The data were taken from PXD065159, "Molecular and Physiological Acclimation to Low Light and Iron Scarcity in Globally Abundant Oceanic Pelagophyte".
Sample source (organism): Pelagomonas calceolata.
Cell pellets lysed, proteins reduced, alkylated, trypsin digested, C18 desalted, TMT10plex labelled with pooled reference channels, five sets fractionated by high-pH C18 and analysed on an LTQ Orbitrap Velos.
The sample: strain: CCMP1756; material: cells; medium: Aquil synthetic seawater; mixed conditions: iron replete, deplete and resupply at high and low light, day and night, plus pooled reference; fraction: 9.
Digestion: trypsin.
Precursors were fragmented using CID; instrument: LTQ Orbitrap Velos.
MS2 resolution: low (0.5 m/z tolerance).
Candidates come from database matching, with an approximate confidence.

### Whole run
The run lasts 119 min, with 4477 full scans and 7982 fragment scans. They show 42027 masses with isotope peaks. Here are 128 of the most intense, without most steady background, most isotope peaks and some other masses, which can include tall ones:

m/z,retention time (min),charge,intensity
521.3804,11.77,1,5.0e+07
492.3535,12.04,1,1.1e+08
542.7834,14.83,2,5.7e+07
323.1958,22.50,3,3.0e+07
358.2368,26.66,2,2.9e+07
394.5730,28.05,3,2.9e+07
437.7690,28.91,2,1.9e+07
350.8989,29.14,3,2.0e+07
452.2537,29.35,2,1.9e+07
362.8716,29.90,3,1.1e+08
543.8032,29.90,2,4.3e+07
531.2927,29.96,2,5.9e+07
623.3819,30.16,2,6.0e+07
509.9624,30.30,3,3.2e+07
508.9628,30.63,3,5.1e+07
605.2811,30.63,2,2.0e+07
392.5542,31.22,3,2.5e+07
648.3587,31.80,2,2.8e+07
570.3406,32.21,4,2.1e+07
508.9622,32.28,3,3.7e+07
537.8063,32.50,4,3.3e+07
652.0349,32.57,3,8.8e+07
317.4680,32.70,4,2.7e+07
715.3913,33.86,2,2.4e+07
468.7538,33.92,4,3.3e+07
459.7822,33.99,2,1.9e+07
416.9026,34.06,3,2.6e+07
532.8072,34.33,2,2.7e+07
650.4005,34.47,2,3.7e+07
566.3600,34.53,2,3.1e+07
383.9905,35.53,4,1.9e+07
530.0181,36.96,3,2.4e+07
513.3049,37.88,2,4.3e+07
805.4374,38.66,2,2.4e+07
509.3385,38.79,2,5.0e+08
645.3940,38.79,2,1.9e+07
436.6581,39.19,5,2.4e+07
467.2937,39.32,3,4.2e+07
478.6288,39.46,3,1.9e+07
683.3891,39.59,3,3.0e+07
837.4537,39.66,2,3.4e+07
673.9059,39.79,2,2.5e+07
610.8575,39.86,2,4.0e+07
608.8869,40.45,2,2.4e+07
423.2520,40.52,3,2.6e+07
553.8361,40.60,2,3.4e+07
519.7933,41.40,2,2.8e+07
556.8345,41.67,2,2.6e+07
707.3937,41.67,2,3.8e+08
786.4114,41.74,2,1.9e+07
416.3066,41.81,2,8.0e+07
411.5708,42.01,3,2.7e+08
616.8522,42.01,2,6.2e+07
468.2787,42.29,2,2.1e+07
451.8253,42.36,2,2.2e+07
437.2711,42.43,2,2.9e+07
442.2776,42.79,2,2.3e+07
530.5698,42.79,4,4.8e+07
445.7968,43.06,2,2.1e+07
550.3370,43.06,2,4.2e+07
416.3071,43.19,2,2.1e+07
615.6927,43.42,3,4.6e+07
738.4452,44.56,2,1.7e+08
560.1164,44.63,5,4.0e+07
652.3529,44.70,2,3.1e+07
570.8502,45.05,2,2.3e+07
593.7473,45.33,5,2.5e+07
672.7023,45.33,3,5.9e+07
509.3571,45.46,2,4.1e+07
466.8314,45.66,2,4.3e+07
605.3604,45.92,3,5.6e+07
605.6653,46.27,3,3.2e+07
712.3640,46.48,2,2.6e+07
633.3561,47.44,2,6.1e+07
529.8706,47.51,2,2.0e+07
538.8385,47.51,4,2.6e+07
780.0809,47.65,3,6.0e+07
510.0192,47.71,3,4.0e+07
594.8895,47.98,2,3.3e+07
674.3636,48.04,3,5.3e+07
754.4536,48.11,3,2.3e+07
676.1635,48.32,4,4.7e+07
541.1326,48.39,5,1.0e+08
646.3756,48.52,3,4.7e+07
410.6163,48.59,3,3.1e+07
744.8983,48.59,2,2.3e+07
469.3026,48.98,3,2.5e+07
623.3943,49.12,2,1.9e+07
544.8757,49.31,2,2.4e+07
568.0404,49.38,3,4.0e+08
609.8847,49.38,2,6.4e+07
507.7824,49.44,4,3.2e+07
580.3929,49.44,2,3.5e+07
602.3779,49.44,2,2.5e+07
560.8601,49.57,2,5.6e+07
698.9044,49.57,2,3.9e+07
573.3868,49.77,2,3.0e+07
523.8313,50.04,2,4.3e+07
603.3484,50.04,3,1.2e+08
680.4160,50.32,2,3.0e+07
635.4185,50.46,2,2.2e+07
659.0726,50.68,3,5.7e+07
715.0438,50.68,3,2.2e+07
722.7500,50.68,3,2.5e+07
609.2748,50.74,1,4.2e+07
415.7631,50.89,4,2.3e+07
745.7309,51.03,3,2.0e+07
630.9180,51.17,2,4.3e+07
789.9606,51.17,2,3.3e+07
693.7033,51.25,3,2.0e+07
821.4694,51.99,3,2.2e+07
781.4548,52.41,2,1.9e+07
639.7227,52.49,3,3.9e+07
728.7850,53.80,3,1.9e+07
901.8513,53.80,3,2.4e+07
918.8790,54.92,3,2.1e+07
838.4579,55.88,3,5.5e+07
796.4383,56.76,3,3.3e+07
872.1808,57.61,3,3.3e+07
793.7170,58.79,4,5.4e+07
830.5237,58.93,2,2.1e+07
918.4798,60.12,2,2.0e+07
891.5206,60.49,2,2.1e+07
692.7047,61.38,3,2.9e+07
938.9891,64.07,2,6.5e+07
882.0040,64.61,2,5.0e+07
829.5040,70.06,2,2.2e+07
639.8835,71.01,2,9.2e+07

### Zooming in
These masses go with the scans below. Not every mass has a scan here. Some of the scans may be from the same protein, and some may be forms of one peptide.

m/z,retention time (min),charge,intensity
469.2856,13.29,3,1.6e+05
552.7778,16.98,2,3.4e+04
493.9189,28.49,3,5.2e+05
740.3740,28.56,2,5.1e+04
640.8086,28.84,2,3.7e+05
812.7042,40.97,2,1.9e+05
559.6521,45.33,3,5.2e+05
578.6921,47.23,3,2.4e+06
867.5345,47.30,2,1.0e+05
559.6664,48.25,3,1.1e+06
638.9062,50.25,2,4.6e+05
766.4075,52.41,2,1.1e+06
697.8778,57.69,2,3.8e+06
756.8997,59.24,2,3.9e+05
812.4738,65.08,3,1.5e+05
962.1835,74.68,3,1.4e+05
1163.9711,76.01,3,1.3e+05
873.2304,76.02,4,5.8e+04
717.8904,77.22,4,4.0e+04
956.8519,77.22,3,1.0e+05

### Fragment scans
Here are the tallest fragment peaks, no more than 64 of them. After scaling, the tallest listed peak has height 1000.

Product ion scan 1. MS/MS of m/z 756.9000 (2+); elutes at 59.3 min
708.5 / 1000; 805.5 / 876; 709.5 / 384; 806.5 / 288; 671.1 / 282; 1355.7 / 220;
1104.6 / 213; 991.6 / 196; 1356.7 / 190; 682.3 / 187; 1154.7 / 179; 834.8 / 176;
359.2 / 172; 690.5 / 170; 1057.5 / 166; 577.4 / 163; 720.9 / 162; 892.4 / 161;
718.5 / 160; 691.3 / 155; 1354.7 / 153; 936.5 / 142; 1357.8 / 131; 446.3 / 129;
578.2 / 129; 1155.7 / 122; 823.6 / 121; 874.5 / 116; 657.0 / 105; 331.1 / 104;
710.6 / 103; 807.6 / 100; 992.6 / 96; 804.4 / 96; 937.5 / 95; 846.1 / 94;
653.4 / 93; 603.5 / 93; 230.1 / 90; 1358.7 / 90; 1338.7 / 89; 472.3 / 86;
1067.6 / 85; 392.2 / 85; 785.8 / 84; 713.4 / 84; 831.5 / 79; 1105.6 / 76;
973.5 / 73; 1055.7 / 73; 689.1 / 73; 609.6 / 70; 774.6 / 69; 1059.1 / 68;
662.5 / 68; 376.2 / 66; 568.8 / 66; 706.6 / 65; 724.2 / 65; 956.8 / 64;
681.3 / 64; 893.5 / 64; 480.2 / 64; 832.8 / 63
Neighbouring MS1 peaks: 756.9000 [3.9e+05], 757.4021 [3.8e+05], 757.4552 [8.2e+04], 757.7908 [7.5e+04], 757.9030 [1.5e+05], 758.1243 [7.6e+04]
Call: (+229.16)-ESMLDSVIYAR
Chance of being right: 99%
Source protein: type I protein arginine methyltransferase (PECAL_5P10320, A0A8J2SZW5)
What each peak is: 708.5 is y6 | 823.6 is y7 +D | 936.5 is y8 +L | 1067.6 is y9 +M | 1154.7 is y10 +S | 359.2 is b1 +(+229.16)-E | 446.3 is b2 +S | 577.4 is b3 +M | 690.5 is b4 +L | 805.5 is b5 +D | 892.4 is b6 +S | 991.6 is b7 +V | 1104.6 is b8 +I | 1338.7 is b10 +YA | 392.2 is y3-NH3 | 603.5 is y5-H2O | 568.8 is y10-H2O²⁺ | 874.5 is b6-H2O | 973.5 is b7-H2O | 662.5 is a4 | 709.5 is y6 isotope | 893.5 is b6 isotope | 937.5 is y8 isotope | 992.6 is b7 isotope | 1105.6 is b8 isotope | 1155.7 is y10 isotope

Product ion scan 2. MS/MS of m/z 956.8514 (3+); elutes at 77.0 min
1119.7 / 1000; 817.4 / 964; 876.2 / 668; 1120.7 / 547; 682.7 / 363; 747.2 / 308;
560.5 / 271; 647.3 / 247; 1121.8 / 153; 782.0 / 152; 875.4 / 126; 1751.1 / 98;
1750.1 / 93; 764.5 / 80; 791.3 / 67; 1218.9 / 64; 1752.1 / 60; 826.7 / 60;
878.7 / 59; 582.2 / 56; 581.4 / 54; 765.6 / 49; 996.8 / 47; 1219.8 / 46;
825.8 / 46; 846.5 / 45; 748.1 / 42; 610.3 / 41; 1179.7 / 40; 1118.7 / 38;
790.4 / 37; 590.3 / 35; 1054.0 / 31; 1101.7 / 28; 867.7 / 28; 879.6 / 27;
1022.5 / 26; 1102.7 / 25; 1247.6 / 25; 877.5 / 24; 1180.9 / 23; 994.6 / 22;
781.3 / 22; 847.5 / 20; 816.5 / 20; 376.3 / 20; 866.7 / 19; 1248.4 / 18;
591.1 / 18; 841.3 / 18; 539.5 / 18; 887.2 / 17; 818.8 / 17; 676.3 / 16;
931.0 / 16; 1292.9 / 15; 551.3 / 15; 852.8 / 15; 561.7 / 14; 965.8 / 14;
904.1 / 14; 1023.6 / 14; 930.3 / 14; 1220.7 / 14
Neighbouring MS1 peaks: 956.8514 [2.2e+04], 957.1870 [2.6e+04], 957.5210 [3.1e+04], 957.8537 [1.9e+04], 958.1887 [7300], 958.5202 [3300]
Call: (+229.16)-MAMIGLFSVLAESAVPGSNPQYK(+229.16)
Chance of being right: 99%
Source protein: Uncharacterized protein (PECAL_5P16250, A0A8J2X370)
What each peak is: 376.3 is y1 +K(+229.16) | 539.5 is y2 +Y | 764.5 is y4 +PQ | 878.7 is y5 +N | 1022.5 is y7 +GS | 1119.7 is y8 +P | 560.5 is y8²⁺ | 1218.9 is y9 +V | 846.5 is b6 | 1179.7 is b9 +FSV | 1292.9 is b10 +L | 647.3 is b10²⁺ | 682.7 is b11²⁺ +A | 747.2 is b12²⁺ +E | 1750.1 is b15 +SAV | 875.4 is b15²⁺ | 817.4 is b14-H2O²⁺ | 765.6 is y4 isotope | 847.5 is b6 isotope | 879.6 is y5 isotope | 1023.6 is y7 isotope | 1120.7 is y8 isotope | 1180.9 is b9 isotope | 1219.8 is y9 isotope | 1751.1 is b15 isotope

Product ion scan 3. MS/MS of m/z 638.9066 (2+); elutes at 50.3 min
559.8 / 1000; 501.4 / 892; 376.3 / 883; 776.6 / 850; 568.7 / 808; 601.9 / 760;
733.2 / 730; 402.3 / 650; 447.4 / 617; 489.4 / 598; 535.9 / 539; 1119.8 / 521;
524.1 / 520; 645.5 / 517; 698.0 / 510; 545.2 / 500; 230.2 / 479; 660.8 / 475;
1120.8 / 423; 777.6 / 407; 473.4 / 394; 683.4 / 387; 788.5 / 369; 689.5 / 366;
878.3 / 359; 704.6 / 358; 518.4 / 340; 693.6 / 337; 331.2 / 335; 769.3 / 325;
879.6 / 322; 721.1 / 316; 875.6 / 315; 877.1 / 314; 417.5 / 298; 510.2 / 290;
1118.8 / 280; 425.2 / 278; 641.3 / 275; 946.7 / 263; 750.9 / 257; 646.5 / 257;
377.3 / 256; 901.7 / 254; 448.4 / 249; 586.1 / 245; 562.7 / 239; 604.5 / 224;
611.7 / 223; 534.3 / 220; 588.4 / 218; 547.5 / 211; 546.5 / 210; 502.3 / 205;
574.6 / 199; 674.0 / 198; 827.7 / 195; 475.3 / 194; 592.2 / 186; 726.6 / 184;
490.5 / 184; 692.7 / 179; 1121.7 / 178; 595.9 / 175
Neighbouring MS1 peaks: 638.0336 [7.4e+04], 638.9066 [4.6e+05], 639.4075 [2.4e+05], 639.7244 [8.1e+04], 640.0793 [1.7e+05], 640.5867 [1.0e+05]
Call: (+229.16)-TAVMGVLK(+229.16)
Chance of being right: 99%
Source protein: Beta-adaptin appendage C-terminal subdomain domain-containing protein (PCAL00307_LOCUS20169, A0A7S4ED65)
What each peak is: 376.3 is y1 +K(+229.16) | 489.4 is y2 +L | 588.4 is y3 +V | 645.5 is y4 +G | 776.6 is y5 +M | 875.6 is y6 +V | 946.7 is y7 +A | 331.2 is b1 +(+229.16)-T | 402.3 is b2 +A | 501.4 is b3 +V | 689.5 is b5 +MG | 788.5 is b6 +V | 901.7 is b7 +L | 473.4 is a3 | 377.3 is y1 isotope | 490.5 is y2 isotope | 502.3 is b3 isotope | 646.5 is y4 isotope | 777.6 is y5 isotope

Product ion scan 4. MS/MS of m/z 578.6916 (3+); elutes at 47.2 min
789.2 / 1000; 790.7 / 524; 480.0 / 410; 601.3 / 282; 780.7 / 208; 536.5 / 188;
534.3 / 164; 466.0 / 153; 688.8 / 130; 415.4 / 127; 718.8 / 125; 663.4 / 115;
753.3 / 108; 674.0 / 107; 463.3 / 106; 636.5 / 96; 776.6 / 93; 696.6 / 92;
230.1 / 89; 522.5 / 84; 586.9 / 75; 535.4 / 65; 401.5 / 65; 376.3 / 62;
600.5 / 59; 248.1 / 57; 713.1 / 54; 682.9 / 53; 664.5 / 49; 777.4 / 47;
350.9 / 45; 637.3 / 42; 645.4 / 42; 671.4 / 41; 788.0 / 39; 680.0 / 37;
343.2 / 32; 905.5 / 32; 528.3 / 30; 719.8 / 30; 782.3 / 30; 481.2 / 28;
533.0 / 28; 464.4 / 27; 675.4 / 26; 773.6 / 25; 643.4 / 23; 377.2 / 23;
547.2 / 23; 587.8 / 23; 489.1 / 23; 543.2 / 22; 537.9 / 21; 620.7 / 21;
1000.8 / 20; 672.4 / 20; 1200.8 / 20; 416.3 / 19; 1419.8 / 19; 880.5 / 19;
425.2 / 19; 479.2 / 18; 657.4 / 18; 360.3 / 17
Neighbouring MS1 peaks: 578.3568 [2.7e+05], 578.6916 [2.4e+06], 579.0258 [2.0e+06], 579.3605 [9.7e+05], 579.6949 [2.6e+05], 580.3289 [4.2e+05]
Call: (+229.16)-LK(+229.16)EELEASK(+229.16)
Chance of being right: 99%
Source protein: Thioredoxin domain-containing protein (PECAL_2P14170, A0A8J2WH89)
What each peak is: 376.3 is y1 +K(+229.16) | 463.3 is y2 +S | 534.3 is y3 +A | 663.4 is y4 +E | 776.6 is y5 +L | 905.5 is y6 +E | 696.6 is y8²⁺ +K(+229.16)E | 343.2 is b1 +(+229.16)-L | 350.9 is b2²⁺ +K(+229.16) | 415.4 is b3²⁺ +E | 480.0 is b4²⁺ +E | 536.5 is b5²⁺ +L | 1200.8 is b6 +E | 601.3 is b6²⁺ | 636.5 is b7²⁺ +A | 680.0 is b8²⁺ +S | 645.4 is y4-H2O | 377.2 is y1 isotope | 464.4 is y2 isotope | 535.4 is y3 isotope | 664.5 is y4 isotope | 777.4 is y5 isotope

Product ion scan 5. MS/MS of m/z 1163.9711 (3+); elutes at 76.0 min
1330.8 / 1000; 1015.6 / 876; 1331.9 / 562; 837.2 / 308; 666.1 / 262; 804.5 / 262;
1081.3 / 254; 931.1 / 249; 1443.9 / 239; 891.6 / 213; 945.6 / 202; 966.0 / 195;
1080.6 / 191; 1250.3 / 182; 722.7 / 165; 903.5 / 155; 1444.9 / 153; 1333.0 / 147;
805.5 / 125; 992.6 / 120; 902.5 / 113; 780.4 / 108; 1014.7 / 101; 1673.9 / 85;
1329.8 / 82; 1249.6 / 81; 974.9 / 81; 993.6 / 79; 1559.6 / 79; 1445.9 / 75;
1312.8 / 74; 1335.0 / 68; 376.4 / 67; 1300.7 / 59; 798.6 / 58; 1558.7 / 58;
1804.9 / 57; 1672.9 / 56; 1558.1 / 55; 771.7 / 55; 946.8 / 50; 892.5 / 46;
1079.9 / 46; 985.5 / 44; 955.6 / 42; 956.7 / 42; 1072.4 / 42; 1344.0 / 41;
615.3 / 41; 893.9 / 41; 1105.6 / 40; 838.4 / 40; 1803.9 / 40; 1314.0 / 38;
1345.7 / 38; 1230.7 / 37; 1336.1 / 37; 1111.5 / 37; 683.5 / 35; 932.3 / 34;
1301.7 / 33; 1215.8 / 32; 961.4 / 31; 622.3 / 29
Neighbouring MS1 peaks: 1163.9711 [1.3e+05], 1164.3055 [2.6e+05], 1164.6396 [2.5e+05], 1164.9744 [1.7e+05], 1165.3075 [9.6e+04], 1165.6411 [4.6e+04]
Call: (+229.16)-ILNIDM(+15.99)PTSDVDIMGSVIPQLTSPFALK(+229.16)
Chance of being right: 99%
Source protein: Uncharacterized protein (PECAL_5P16250, A0A8J2X370)
What each peak is: 376.4 is y1 +K(+229.16) | 804.5 is y5 | 891.6 is y6 +S | 992.6 is y7 +T | 1105.6 is y8 +L | 1330.8 is y10 +PQ | 666.1 is y10²⁺ | 1443.9 is y11 +I | 722.7 is y11²⁺ | 683.5 is b4 | 798.6 is b5 +D | 945.6 is b6 +M(+15.99) | 1230.7 is b9 +PTS | 1345.7 is b10 +D | 1672.9 is b13 +VDI | 837.2 is b13²⁺ | 1803.9 is b14 +M | 902.5 is b14²⁺ | 931.1 is b15²⁺ +G | 974.9 is b16²⁺ +S | 1080.6 is b18²⁺ +VI | 1249.6 is b21²⁺ +PQL | 1312.8 is y10-H2O | 780.4 is b12²⁺ or b5-H2O | 805.5 is y5 isotope | 892.5 is y6 isotope | 946.8 is b6 isotope | 993.6 is y7 isotope | 1331.9 is y10 isotope | 1444.9 is y11 isotope

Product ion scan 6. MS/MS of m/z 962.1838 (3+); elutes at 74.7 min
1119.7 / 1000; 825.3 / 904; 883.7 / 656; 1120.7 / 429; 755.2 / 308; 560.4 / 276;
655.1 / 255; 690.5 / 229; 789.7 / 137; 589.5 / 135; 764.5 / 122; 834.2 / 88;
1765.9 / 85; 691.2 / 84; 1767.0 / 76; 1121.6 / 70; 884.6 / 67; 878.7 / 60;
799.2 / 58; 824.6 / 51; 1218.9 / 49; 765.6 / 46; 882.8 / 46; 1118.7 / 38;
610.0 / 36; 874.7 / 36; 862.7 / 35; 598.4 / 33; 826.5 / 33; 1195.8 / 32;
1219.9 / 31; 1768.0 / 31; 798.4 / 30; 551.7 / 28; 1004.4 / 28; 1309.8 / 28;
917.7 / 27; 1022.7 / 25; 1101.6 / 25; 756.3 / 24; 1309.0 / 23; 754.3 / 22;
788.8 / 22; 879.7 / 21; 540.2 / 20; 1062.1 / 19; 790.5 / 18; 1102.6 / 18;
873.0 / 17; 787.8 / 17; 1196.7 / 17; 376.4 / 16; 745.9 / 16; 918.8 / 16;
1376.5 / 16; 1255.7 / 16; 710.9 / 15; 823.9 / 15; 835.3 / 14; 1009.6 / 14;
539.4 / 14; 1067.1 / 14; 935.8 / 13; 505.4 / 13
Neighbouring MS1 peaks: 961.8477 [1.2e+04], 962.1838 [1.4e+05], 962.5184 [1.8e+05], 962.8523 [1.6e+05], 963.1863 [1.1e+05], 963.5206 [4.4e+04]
Against scan 2, this peptide measures about 16.00 Da heavier. Recurring here: scan 2's y4, y5, y7, y8 and y8²⁺. Shifted by that mass, divided by the ion's charge: that scan's b6 to 862.7, b9 to 1195.8, b10²⁺ to 655.1, b11²⁺ to 690.5, b12²⁺ to 755.2.
Call: (+229.16)-M(+15.99)AMIGLFSVLAESAVPGSNPQYK(+229.16)
Chance of being right: 75%
Alternative assignments: (+229.16)-MAM(+15.99)IGLFSVLAESAVPGSNPQYK(+229.16), probability 25%
The peaks do not settle the modification site.
Source protein: Uncharacterized protein (PECAL_5P16250, A0A8J2X370)
What each peak is for the leading candidate: 764.5 is y4 | 878.7 is y5 +N | 1022.7 is y7 +GS | 1119.7 is y8 +P | 560.4 is y8²⁺ | 610.0 is y9²⁺ +V | 788.8 is y13²⁺ | 862.7 is b6 | 1009.6 is b7 +F | 1195.8 is b9 +SV | 655.1 is b10²⁺ +L | 690.5 is b11²⁺ +A | 755.2 is b12²⁺ +E | 798.4 is b13²⁺ +S | 834.2 is b14²⁺ +A | 1765.9 is b15 +V | 883.7 is b15²⁺ | 1101.6 is y8-H2O | 825.3 is b14-H2O²⁺ | 874.7 is b15-H2O²⁺ | 589.5 is b9-H2O²⁺ or b15³⁺ | 765.6 is y4 isotope | 879.7 is y5 isotope | 1102.6 is y8-H2O isotope | 1120.7 is y8 isotope | 1196.7 is b9 isotope | 1767.0 is b15 isotope

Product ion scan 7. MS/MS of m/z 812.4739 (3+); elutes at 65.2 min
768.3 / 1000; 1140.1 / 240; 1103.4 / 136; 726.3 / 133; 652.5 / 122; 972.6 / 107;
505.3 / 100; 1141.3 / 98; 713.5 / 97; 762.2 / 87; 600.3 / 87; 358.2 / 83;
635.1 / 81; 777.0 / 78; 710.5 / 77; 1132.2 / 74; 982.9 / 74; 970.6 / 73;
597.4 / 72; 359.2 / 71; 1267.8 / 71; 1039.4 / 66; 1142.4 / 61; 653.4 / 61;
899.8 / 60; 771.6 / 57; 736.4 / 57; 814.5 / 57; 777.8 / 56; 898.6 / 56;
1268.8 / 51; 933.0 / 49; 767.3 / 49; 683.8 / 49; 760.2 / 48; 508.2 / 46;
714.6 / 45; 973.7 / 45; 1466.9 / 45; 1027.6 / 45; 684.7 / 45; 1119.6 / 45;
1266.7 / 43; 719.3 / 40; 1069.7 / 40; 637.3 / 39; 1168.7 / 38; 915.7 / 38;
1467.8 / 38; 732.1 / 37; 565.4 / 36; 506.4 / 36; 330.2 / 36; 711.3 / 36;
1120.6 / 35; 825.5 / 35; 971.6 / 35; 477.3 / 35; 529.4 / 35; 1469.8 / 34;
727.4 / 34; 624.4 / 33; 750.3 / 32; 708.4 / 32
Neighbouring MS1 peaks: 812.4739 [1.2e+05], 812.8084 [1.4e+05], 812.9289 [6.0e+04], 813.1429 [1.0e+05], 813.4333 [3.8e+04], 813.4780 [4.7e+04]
Call: (+229.16)-ELGALTVGVVTK(+229.16)PFGFEGR
Chance of being right: 99%
Source protein: Cell division protein FtsZ (PECAL_6P05840, A0A8J2T1V5)
What each peak is: 508.2 is y4 | 565.4 is y5 +G | 1267.8 is y9 | 762.2 is y12²⁺ +GVV | 1039.4 is y18²⁺ | 529.4 is b3 +(+229.16)-ELG | 600.3 is b4 +A | 713.5 is b5 +L | 814.5 is b6 +T | 970.6 is b8 +VG | 1069.7 is b9 +V | 1168.7 is b10 +V | 714.6 is b5 isotope | 971.6 is b8 isotope | 1268.8 is y9 isotope

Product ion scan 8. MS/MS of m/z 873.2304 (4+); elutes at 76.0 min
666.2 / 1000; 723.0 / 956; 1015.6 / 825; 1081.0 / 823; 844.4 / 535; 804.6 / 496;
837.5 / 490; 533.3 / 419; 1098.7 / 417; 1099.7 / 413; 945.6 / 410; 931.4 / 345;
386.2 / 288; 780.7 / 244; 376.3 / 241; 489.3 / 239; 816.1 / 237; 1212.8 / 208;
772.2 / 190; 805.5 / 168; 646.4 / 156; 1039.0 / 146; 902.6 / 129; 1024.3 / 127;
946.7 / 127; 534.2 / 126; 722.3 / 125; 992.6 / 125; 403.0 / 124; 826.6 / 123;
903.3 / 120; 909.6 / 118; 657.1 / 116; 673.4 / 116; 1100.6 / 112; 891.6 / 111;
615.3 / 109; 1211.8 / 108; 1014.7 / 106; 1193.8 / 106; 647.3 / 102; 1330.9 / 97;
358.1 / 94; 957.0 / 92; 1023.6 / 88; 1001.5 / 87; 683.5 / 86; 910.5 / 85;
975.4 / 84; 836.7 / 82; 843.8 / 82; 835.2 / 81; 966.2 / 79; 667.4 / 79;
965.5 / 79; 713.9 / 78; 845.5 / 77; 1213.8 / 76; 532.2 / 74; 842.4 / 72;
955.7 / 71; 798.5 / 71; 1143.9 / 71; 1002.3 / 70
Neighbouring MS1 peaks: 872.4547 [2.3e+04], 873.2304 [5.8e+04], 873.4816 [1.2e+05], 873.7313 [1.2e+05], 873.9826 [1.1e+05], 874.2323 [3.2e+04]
Same neutral mass as scan 5, in a different charge state and at about the same time. The peaks in common include that scan's b15²⁺, b18²⁺, y1, y5, y6, y7, y10 and y10²⁺.
Call: (+229.16)-ILNIDM(+15.99)PTSDVDIMGSVIPQLTSPFALK(+229.16)
Chance of being right: 99%
Source protein: Uncharacterized protein (PECAL_5P16250, A0A8J2X370)
What each peak is: 376.3 is y1 +K(+229.16) | 489.3 is y2 +L | 804.6 is y5 +PFA | 403.0 is y5²⁺ | 891.6 is y6 +S | 992.6 is y7 +T | 1330.9 is y10 +PQL | 666.2 is y10²⁺ | 772.2 is y12²⁺ +VI | 844.4 is y14²⁺ +GS | 909.6 is y15²⁺ +M | 1023.6 is y17²⁺ +DI | 683.5 is b4 | 798.5 is b5 +D | 945.6 is b6 +M(+15.99) | 1143.9 is b8 +PT | 902.6 is b14²⁺ | 931.4 is b15²⁺ +G | 1081.0 is b18²⁺ +SVI | 835.2 is y14-H2O²⁺ | 965.5 is b16-H2O²⁺ | 805.5 is y5 isotope | 946.7 is b6 isotope

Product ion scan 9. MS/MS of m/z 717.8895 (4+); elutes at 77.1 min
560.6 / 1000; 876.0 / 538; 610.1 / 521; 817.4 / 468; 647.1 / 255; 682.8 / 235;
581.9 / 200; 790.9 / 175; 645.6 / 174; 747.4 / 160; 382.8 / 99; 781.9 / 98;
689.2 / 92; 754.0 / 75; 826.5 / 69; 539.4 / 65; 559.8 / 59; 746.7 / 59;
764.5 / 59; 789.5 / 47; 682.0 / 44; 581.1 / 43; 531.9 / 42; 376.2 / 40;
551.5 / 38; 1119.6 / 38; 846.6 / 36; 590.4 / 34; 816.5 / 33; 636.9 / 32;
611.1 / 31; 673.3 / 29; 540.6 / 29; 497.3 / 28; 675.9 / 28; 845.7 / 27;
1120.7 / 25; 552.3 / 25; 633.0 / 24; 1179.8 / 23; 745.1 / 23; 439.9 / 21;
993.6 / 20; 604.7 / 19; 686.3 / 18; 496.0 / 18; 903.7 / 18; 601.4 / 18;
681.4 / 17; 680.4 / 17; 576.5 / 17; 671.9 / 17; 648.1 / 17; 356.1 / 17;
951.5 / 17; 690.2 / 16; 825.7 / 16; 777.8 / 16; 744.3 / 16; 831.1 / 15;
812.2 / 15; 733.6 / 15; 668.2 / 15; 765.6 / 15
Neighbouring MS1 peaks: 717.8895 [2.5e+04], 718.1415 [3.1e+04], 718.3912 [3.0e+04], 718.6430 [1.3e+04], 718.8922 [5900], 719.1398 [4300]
The same neutral mass as scan 2, at another charge and at about the same time. Recurring here: that scan's b9, b10²⁺, b11²⁺, y1, y2, y4, y8 and y8²⁺.
Call: (+229.16)-MAMIGLFSVLAESAVPGSNPQYK(+229.16)
Chance of being right: 99%
Source protein: Uncharacterized protein (PECAL_5P16250, A0A8J2X370)
What each peak is: 376.2 is y1 +K(+229.16) | 539.4 is y2 +Y | 764.5 is y4 +PQ | 382.8 is y4²⁺ | 439.9 is y5²⁺ +N | 1119.6 is y8 +PGS | 560.6 is y8²⁺ | 610.1 is y9²⁺ +V | 645.6 is y10²⁺ +A | 689.2 is y11²⁺ +S | 845.7 is y14²⁺ +LAE | 846.6 is b6 | 1179.8 is b9 +FSV | 647.1 is b10²⁺ +L | 682.8 is b11²⁺ +A | 790.9 is b13²⁺ +ES | 876.0 is b15²⁺ +AV | 817.4 is b14-H2O²⁺ | 747.4 is y4-NH3 or b12²⁺ | 781.9 is b13-H2O²⁺ or b13-NH3²⁺ | 540.6 is y2 isotope | 765.6 is y4 isotope | 1120.7 is y8 isotope

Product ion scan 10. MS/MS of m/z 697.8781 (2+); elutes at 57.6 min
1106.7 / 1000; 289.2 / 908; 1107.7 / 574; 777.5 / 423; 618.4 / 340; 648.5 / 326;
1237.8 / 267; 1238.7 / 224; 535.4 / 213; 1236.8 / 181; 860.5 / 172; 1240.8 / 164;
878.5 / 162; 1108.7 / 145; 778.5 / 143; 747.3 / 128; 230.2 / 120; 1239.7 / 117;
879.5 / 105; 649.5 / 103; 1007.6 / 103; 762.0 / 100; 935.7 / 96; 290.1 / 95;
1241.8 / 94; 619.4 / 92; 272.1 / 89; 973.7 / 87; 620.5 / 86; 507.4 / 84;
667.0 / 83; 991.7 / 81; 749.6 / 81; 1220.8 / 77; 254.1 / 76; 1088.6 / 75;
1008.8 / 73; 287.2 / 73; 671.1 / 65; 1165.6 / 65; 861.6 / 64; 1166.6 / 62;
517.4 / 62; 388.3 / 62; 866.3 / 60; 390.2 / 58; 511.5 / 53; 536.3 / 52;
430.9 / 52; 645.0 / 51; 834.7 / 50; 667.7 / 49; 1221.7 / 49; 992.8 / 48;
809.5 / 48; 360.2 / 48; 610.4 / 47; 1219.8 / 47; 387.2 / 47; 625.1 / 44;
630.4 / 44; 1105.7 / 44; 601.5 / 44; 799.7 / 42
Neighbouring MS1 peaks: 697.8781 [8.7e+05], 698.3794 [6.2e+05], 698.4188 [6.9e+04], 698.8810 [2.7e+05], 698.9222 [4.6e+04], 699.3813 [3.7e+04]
Call: (+229.16)-GTFLETLDGGR
Chance of being right: 99%
Source protein: Photosynthesis system II assembly factor Ycf48/Hcf136-like domain-containing protein (PCAL00307_LOCUS17800, A0A7S4A3E8)
What each peak is: 289.2 is y3 +GGR | 618.4 is y6 +TLD | 747.3 is y7 +E | 860.5 is y8 +L | 430.9 is y8²⁺ | 1007.6 is y9 +F | 287.2 is b1 +(+229.16)-G | 388.3 is b2 +T | 535.4 is b3 +F | 648.5 is b4 +L | 777.5 is b5 +E | 878.5 is b6 +T | 991.7 is b7 +L | 1106.7 is b8 +D | 1220.8 is b10 +GG | 272.1 is y3-NH3 | 387.2 is y4-NH3 | 601.5 is y6-NH3 | 630.4 is b4-H2O | 973.7 is b7-H2O | 1088.6 is b8-H2O | 360.2 is a2 | 507.4 is a3 | 749.6 is a5 | 536.3 is b3 isotope | 619.4 is y6 isotope | 649.5 is b4 isotope | 778.5 is b5 isotope | 879.5 is b6 isotope | 992.8 is b7 isotope | 1008.8 is y9 isotope | 1107.7 is b8 isotope | 1221.7 is b10 isotope

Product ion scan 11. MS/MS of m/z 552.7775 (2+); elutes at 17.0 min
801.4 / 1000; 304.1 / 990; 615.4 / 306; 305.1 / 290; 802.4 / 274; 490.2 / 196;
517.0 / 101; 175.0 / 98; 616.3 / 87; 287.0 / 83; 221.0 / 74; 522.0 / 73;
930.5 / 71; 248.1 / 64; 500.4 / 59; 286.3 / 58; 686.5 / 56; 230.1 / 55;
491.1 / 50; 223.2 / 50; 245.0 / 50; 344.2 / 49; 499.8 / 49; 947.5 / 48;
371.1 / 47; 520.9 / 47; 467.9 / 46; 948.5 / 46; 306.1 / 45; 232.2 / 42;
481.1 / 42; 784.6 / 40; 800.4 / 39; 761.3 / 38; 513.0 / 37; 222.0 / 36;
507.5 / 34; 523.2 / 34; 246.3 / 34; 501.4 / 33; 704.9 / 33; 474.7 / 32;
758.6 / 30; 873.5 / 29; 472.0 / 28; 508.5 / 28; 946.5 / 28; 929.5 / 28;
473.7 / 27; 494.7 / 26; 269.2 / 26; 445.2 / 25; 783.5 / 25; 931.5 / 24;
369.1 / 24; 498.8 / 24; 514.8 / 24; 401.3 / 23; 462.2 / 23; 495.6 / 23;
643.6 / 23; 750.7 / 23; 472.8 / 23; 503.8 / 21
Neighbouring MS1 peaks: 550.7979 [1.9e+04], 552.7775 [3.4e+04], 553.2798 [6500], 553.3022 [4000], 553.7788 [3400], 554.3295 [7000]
Call: (+229.16)-NGVDADER
Chance of being right: 99%
Source protein: Plastid lipid-associated protein/fibrillin conserved domain-containing protein (PCAL00307_LOCUS20690, A0A7S4A6D9)
What each peak is: 175.0 is y1 +R | 304.1 is y2 +E | 490.2 is y4 +AD | 761.3 is y7 +GVD | 344.2 is b1 +(+229.16)-N | 500.4 is b3 +GV | 615.4 is b4 +D | 801.4 is b6 +AD | 930.5 is b7 +E | 287.0 is y2-NH3 | 783.5 is b6-H2O | 491.1 is y4 isotope | 616.3 is b4 isotope | 802.4 is b6 isotope | 931.5 is b7 isotope

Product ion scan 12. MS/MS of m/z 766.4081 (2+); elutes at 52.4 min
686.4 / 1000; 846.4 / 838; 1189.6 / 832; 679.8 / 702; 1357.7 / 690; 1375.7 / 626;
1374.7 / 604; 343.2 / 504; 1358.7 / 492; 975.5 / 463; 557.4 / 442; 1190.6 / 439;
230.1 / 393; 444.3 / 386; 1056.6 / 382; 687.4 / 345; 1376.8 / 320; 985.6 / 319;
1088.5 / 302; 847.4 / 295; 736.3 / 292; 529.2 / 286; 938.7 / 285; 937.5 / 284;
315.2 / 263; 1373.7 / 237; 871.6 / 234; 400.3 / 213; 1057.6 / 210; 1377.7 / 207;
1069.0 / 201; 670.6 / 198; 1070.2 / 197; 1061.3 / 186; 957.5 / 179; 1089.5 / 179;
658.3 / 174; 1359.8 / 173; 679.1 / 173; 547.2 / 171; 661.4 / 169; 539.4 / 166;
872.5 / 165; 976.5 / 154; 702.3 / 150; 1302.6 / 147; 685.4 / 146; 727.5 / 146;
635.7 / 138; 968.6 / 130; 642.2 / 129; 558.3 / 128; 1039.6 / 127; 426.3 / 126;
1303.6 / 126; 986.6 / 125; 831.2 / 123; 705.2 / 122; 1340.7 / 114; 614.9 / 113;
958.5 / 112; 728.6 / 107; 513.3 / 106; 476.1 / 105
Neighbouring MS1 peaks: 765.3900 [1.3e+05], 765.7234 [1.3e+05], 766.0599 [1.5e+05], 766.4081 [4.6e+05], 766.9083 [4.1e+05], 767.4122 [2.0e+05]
Call: (+229.16)-LTLEANNAWDR
Chance of being right: 99%
Source protein: Sulfatase N-terminal domain-containing protein (PECAL_2P02430, A0A8J2SGH0)
What each peak is: 547.2 is y4 | 661.4 is y5 +N | 846.4 is y7 +AN | 975.5 is y8 +E | 1088.5 is y9 +L | 1189.6 is y10 +T | 343.2 is b1 +(+229.16)-L | 444.3 is b2 +T | 557.4 is b3 +L | 686.4 is b4 +E | 871.6 is b6 +AN | 985.6 is b7 +N | 1056.6 is b8 +A | 1357.7 is b10 +WD | 529.2 is y4-H2O | 426.3 is b2-H2O | 539.4 is b3-H2O | 968.6 is b7-NH3 | 1039.6 is b8-NH3 | 1340.7 is b10-NH3 | 315.2 is a1 | 658.3 is a4 | 558.3 is b3 isotope | 687.4 is b4 isotope | 847.4 is y7 isotope | 872.5 is b6 isotope | 976.5 is y8 isotope | 986.6 is b7 isotope | 1057.6 is b8 isotope | 1089.5 is y9 isotope | 1190.6 is y10 isotope | 1358.7 is b10 isotope

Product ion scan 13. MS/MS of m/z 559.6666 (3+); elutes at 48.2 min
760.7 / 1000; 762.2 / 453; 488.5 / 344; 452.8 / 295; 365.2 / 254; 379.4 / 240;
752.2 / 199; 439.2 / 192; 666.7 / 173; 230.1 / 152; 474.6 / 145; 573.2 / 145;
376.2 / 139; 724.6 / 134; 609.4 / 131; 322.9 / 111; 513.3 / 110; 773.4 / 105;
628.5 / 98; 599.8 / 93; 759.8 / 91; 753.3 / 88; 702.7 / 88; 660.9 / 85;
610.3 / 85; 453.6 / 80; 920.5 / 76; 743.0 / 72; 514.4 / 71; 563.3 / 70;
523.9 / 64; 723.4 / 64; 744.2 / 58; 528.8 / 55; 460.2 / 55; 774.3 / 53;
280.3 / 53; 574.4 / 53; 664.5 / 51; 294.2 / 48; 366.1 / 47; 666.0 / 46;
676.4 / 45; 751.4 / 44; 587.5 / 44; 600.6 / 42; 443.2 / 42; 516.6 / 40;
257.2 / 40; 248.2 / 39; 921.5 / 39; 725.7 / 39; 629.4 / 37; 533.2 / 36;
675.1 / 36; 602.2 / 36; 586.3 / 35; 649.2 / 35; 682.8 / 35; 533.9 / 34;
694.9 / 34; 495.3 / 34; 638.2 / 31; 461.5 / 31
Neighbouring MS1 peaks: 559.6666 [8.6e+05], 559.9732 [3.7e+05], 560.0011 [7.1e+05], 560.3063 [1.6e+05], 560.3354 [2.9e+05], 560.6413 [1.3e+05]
Call: (+229.16)-K(+229.16)GLFAEINNGR
Chance of being right: 99%
Source protein: Uncharacterized protein (PECAL_5P16250, A0A8J2X370)
What each peak is: 460.2 is y4 | 573.2 is y5 +I | 773.4 is y7 +AE | 920.5 is y8 +F | 587.5 is b1 +(+229.16)-K(+229.16) | 322.9 is b2²⁺ +G | 379.4 is b3²⁺ +L | 452.8 is b4²⁺ +F | 488.5 is b5²⁺ +A | 609.4 is b7²⁺ +EI | 666.7 is b8²⁺ +N | 723.4 is b9²⁺ +N | 752.2 is b10²⁺ +G | 443.2 is y4-NH3 | 574.4 is y5 isotope | 774.3 is y7 isotope | 921.5 is y8 isotope

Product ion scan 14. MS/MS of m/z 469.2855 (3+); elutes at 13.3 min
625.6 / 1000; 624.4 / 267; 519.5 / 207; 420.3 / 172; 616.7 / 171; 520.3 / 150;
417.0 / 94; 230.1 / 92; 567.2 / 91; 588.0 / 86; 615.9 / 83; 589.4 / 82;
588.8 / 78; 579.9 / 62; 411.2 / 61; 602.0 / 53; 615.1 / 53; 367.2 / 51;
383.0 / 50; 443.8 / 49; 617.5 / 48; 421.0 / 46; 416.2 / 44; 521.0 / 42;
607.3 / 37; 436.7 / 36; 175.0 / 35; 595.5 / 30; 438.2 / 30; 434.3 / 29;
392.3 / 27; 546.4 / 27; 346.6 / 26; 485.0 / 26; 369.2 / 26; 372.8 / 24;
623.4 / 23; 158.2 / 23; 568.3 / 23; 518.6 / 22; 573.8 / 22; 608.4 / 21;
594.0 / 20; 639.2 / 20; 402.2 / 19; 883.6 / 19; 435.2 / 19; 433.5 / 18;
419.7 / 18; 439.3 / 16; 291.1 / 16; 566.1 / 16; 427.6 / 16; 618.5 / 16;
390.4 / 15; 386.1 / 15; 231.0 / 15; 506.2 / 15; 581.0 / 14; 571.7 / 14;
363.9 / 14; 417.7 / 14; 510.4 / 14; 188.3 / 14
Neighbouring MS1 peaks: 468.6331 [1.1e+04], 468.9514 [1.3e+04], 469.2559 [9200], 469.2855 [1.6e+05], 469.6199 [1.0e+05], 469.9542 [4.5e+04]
Call: (+229.16)-HAEIK(+229.16)HGR
Chance of being right: 99%
Source protein: Uncharacterized protein (PECAL_5P16250, A0A8J2X370)
What each peak is: 175.0 is y1 +R | 369.2 is y3 +HG | 485.0 is y6²⁺ +EIK(+229.16) | 367.2 is b1 +(+229.16)-H | 438.2 is b2 +A | 567.2 is b3 +E | 519.5 is b5²⁺ +IK(+229.16) | 588.0 is b6²⁺ +H | 616.7 is b7²⁺ +G | 420.3 is y5²⁺ or b2-H2O | 568.3 is b3 isotope

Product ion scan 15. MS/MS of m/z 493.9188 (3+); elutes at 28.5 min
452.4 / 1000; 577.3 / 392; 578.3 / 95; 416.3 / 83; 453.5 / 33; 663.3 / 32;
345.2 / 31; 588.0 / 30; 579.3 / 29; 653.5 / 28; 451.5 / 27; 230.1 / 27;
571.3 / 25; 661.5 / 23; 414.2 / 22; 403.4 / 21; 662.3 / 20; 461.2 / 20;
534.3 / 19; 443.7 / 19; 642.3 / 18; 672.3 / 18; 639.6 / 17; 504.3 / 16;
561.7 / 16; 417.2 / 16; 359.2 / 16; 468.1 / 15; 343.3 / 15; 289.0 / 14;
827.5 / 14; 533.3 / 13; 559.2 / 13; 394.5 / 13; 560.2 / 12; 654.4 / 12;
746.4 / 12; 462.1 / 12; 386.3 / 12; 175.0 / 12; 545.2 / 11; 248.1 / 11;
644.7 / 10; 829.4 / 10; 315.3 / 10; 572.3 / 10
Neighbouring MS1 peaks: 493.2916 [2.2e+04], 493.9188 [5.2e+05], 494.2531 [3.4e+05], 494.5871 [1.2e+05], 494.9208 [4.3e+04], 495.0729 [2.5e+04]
Call: (+229.16)-ESSRVDPSSMR
Chance of being right: 90%
Source protein: Thioredoxin domain-containing protein (PECAL_2P14170, A0A8J2WH89)
What each peak is: 577.3 is y5 | 345.2 is b4²⁺ | 452.4 is b6²⁺ +VD | 588.0 is b9²⁺ +PSS | 653.5 is b10²⁺ +M | 578.3 is y5 isotope

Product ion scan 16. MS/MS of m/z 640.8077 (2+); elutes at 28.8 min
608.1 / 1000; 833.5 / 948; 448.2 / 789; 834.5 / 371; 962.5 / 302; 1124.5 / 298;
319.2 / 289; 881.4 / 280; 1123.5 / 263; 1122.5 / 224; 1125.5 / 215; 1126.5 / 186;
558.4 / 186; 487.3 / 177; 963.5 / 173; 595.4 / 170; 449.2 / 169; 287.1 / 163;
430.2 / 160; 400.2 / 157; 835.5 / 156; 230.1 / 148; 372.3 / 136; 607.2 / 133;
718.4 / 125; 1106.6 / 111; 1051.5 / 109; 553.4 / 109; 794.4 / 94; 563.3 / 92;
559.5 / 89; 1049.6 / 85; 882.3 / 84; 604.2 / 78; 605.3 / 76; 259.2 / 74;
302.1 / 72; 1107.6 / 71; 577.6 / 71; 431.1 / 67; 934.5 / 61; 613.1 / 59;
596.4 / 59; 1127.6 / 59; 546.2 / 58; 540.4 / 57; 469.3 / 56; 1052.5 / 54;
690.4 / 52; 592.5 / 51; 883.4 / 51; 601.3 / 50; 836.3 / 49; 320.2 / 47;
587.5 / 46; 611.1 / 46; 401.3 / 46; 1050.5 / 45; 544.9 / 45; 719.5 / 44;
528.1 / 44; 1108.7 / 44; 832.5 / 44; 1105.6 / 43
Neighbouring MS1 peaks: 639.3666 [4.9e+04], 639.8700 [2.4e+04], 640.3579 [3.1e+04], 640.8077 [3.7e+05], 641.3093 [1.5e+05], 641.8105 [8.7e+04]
Call: (+229.16)-GISAC(+57.02)DESGR
Chance of being right: 99%
Source protein: fructose-bisphosphate aldolase (PCAL00307_LOCUS21554, A0A7S4A817)
What each peak is: 319.2 is y3 +SGR | 448.2 is y4 +E | 563.3 is y5 +D | 794.4 is y7 +AC(+57.02) | 881.4 is y8 +S | 287.1 is b1 +(+229.16)-G | 400.2 is b2 +I | 487.3 is b3 +S | 558.4 is b4 +A | 718.4 is b5 +C(+57.02) | 833.5 is b6 +D | 962.5 is b7 +E | 1049.6 is b8 +S | 1106.6 is b9 +G | 302.1 is y3-NH3 | 430.2 is y4-H2O | 546.2 is y5-NH3 | 469.3 is b3-H2O | 540.4 is b4-H2O | 259.2 is a1 | 372.3 is a2 | 690.4 is a5 | 934.5 is a7 | 401.3 is b2 isotope | 449.2 is y4 isotope | 559.5 is b4 isotope | 719.5 is b5 isotope | 834.5 is b6 isotope | 882.3 is y8 isotope | 963.5 is b7 isotope | 1050.5 is b8 isotope | 1107.6 is b9 isotope

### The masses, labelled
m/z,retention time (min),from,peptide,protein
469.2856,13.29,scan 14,(+229.16)-HAEIK(+229.16)HGR,Uncharacterized protein (A0A8J2X370)
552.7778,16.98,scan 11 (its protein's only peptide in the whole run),(+229.16)-NGVDADER,Plastid lipid-associated protein/fibrillin conserved domain-containing protein (A0A7S4A6D9) (rests on one peptide)
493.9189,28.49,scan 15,(+229.16)-ESSRVDPSSMR,Thioredoxin domain-containing protein (A0A8J2WH89)
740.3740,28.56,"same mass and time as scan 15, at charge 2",(+229.16)-ESSRVDPSSMR,Thioredoxin domain-containing protein (A0A8J2WH89)
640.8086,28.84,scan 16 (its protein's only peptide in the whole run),(+229.16)-GISAC(+57.02)DESGR,fructose-bisphosphate aldolase (A0A7S4A817) (rests on one peptide)
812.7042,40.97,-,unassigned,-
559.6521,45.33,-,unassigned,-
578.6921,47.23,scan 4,(+229.16)-LK(+229.16)EELEASK(+229.16),Thioredoxin domain-containing protein (A0A8J2WH89)
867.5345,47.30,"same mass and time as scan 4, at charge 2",(+229.16)-LK(+229.16)EELEASK(+229.16),Thioredoxin domain-containing protein (A0A8J2WH89)
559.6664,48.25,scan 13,(+229.16)-K(+229.16)GLFAEINNGR,Uncharacterized protein (A0A8J2X370)
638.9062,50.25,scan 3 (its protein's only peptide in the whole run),(+229.16)-TAVMGVLK(+229.16),Beta-adaptin appendage C-terminal subdomain domain-containing protein (A0A7S4ED65) (rests on one peptide)
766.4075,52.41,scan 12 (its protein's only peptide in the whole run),(+229.16)-LTLEANNAWDR,Sulfatase N-terminal domain-containing protein (A0A8J2SGH0) (rests on one peptide)
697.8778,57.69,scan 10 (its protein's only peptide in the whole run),(+229.16)-GTFLETLDGGR,Photosynthesis system II assembly factor Ycf48/Hcf136-like domain-containing protein (A0A7S4A3E8) (rests on one peptide)
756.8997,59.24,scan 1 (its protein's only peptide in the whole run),(+229.16)-ESMLDSVIYAR,type I protein arginine methyltransferase (A0A8J2SZW5) (rests on one peptide)
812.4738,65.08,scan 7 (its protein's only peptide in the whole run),(+229.16)-ELGALTVGVVTK(+229.16)PFGFEGR,Cell division protein FtsZ (A0A8J2T1V5) (rests on one peptide)
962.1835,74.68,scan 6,(+229.16)-M(+15.99)AMIGLFSVLAESAVPGSNPQYK(+229.16) (site uncertain),Uncharacterized protein (A0A8J2X370)
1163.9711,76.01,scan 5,(+229.16)-ILNIDM(+15.99)PTSDVDIMGSVIPQLTSPFALK(+229.16),Uncharacterized protein (A0A8J2X370)
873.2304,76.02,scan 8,(+229.16)-ILNIDM(+15.99)PTSDVDIMGSVIPQLTSPFALK(+229.16),Uncharacterized protein (A0A8J2X370)
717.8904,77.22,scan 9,(+229.16)-MAMIGLFSVLAESAVPGSNPQYK(+229.16),Uncharacterized protein (A0A8J2X370)
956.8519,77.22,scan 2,(+229.16)-MAMIGLFSVLAESAVPGSNPQYK(+229.16),Uncharacterized protein (A0A8J2X370)

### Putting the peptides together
- Scans 2, 5, 6, 8, 9, 13 and 14: 4 peptides of Uncharacterized protein (PECAL_5P16250, A0A8J2X370). These scans cover residues 197-204 and 326-387 of its 406 residues.
- Scans 4 and 15: 2 peptides of Thioredoxin domain-containing protein (PECAL_2P14170, A0A8J2WH89). These scans cover residues 529-539 and 733-741 of its 762 residues.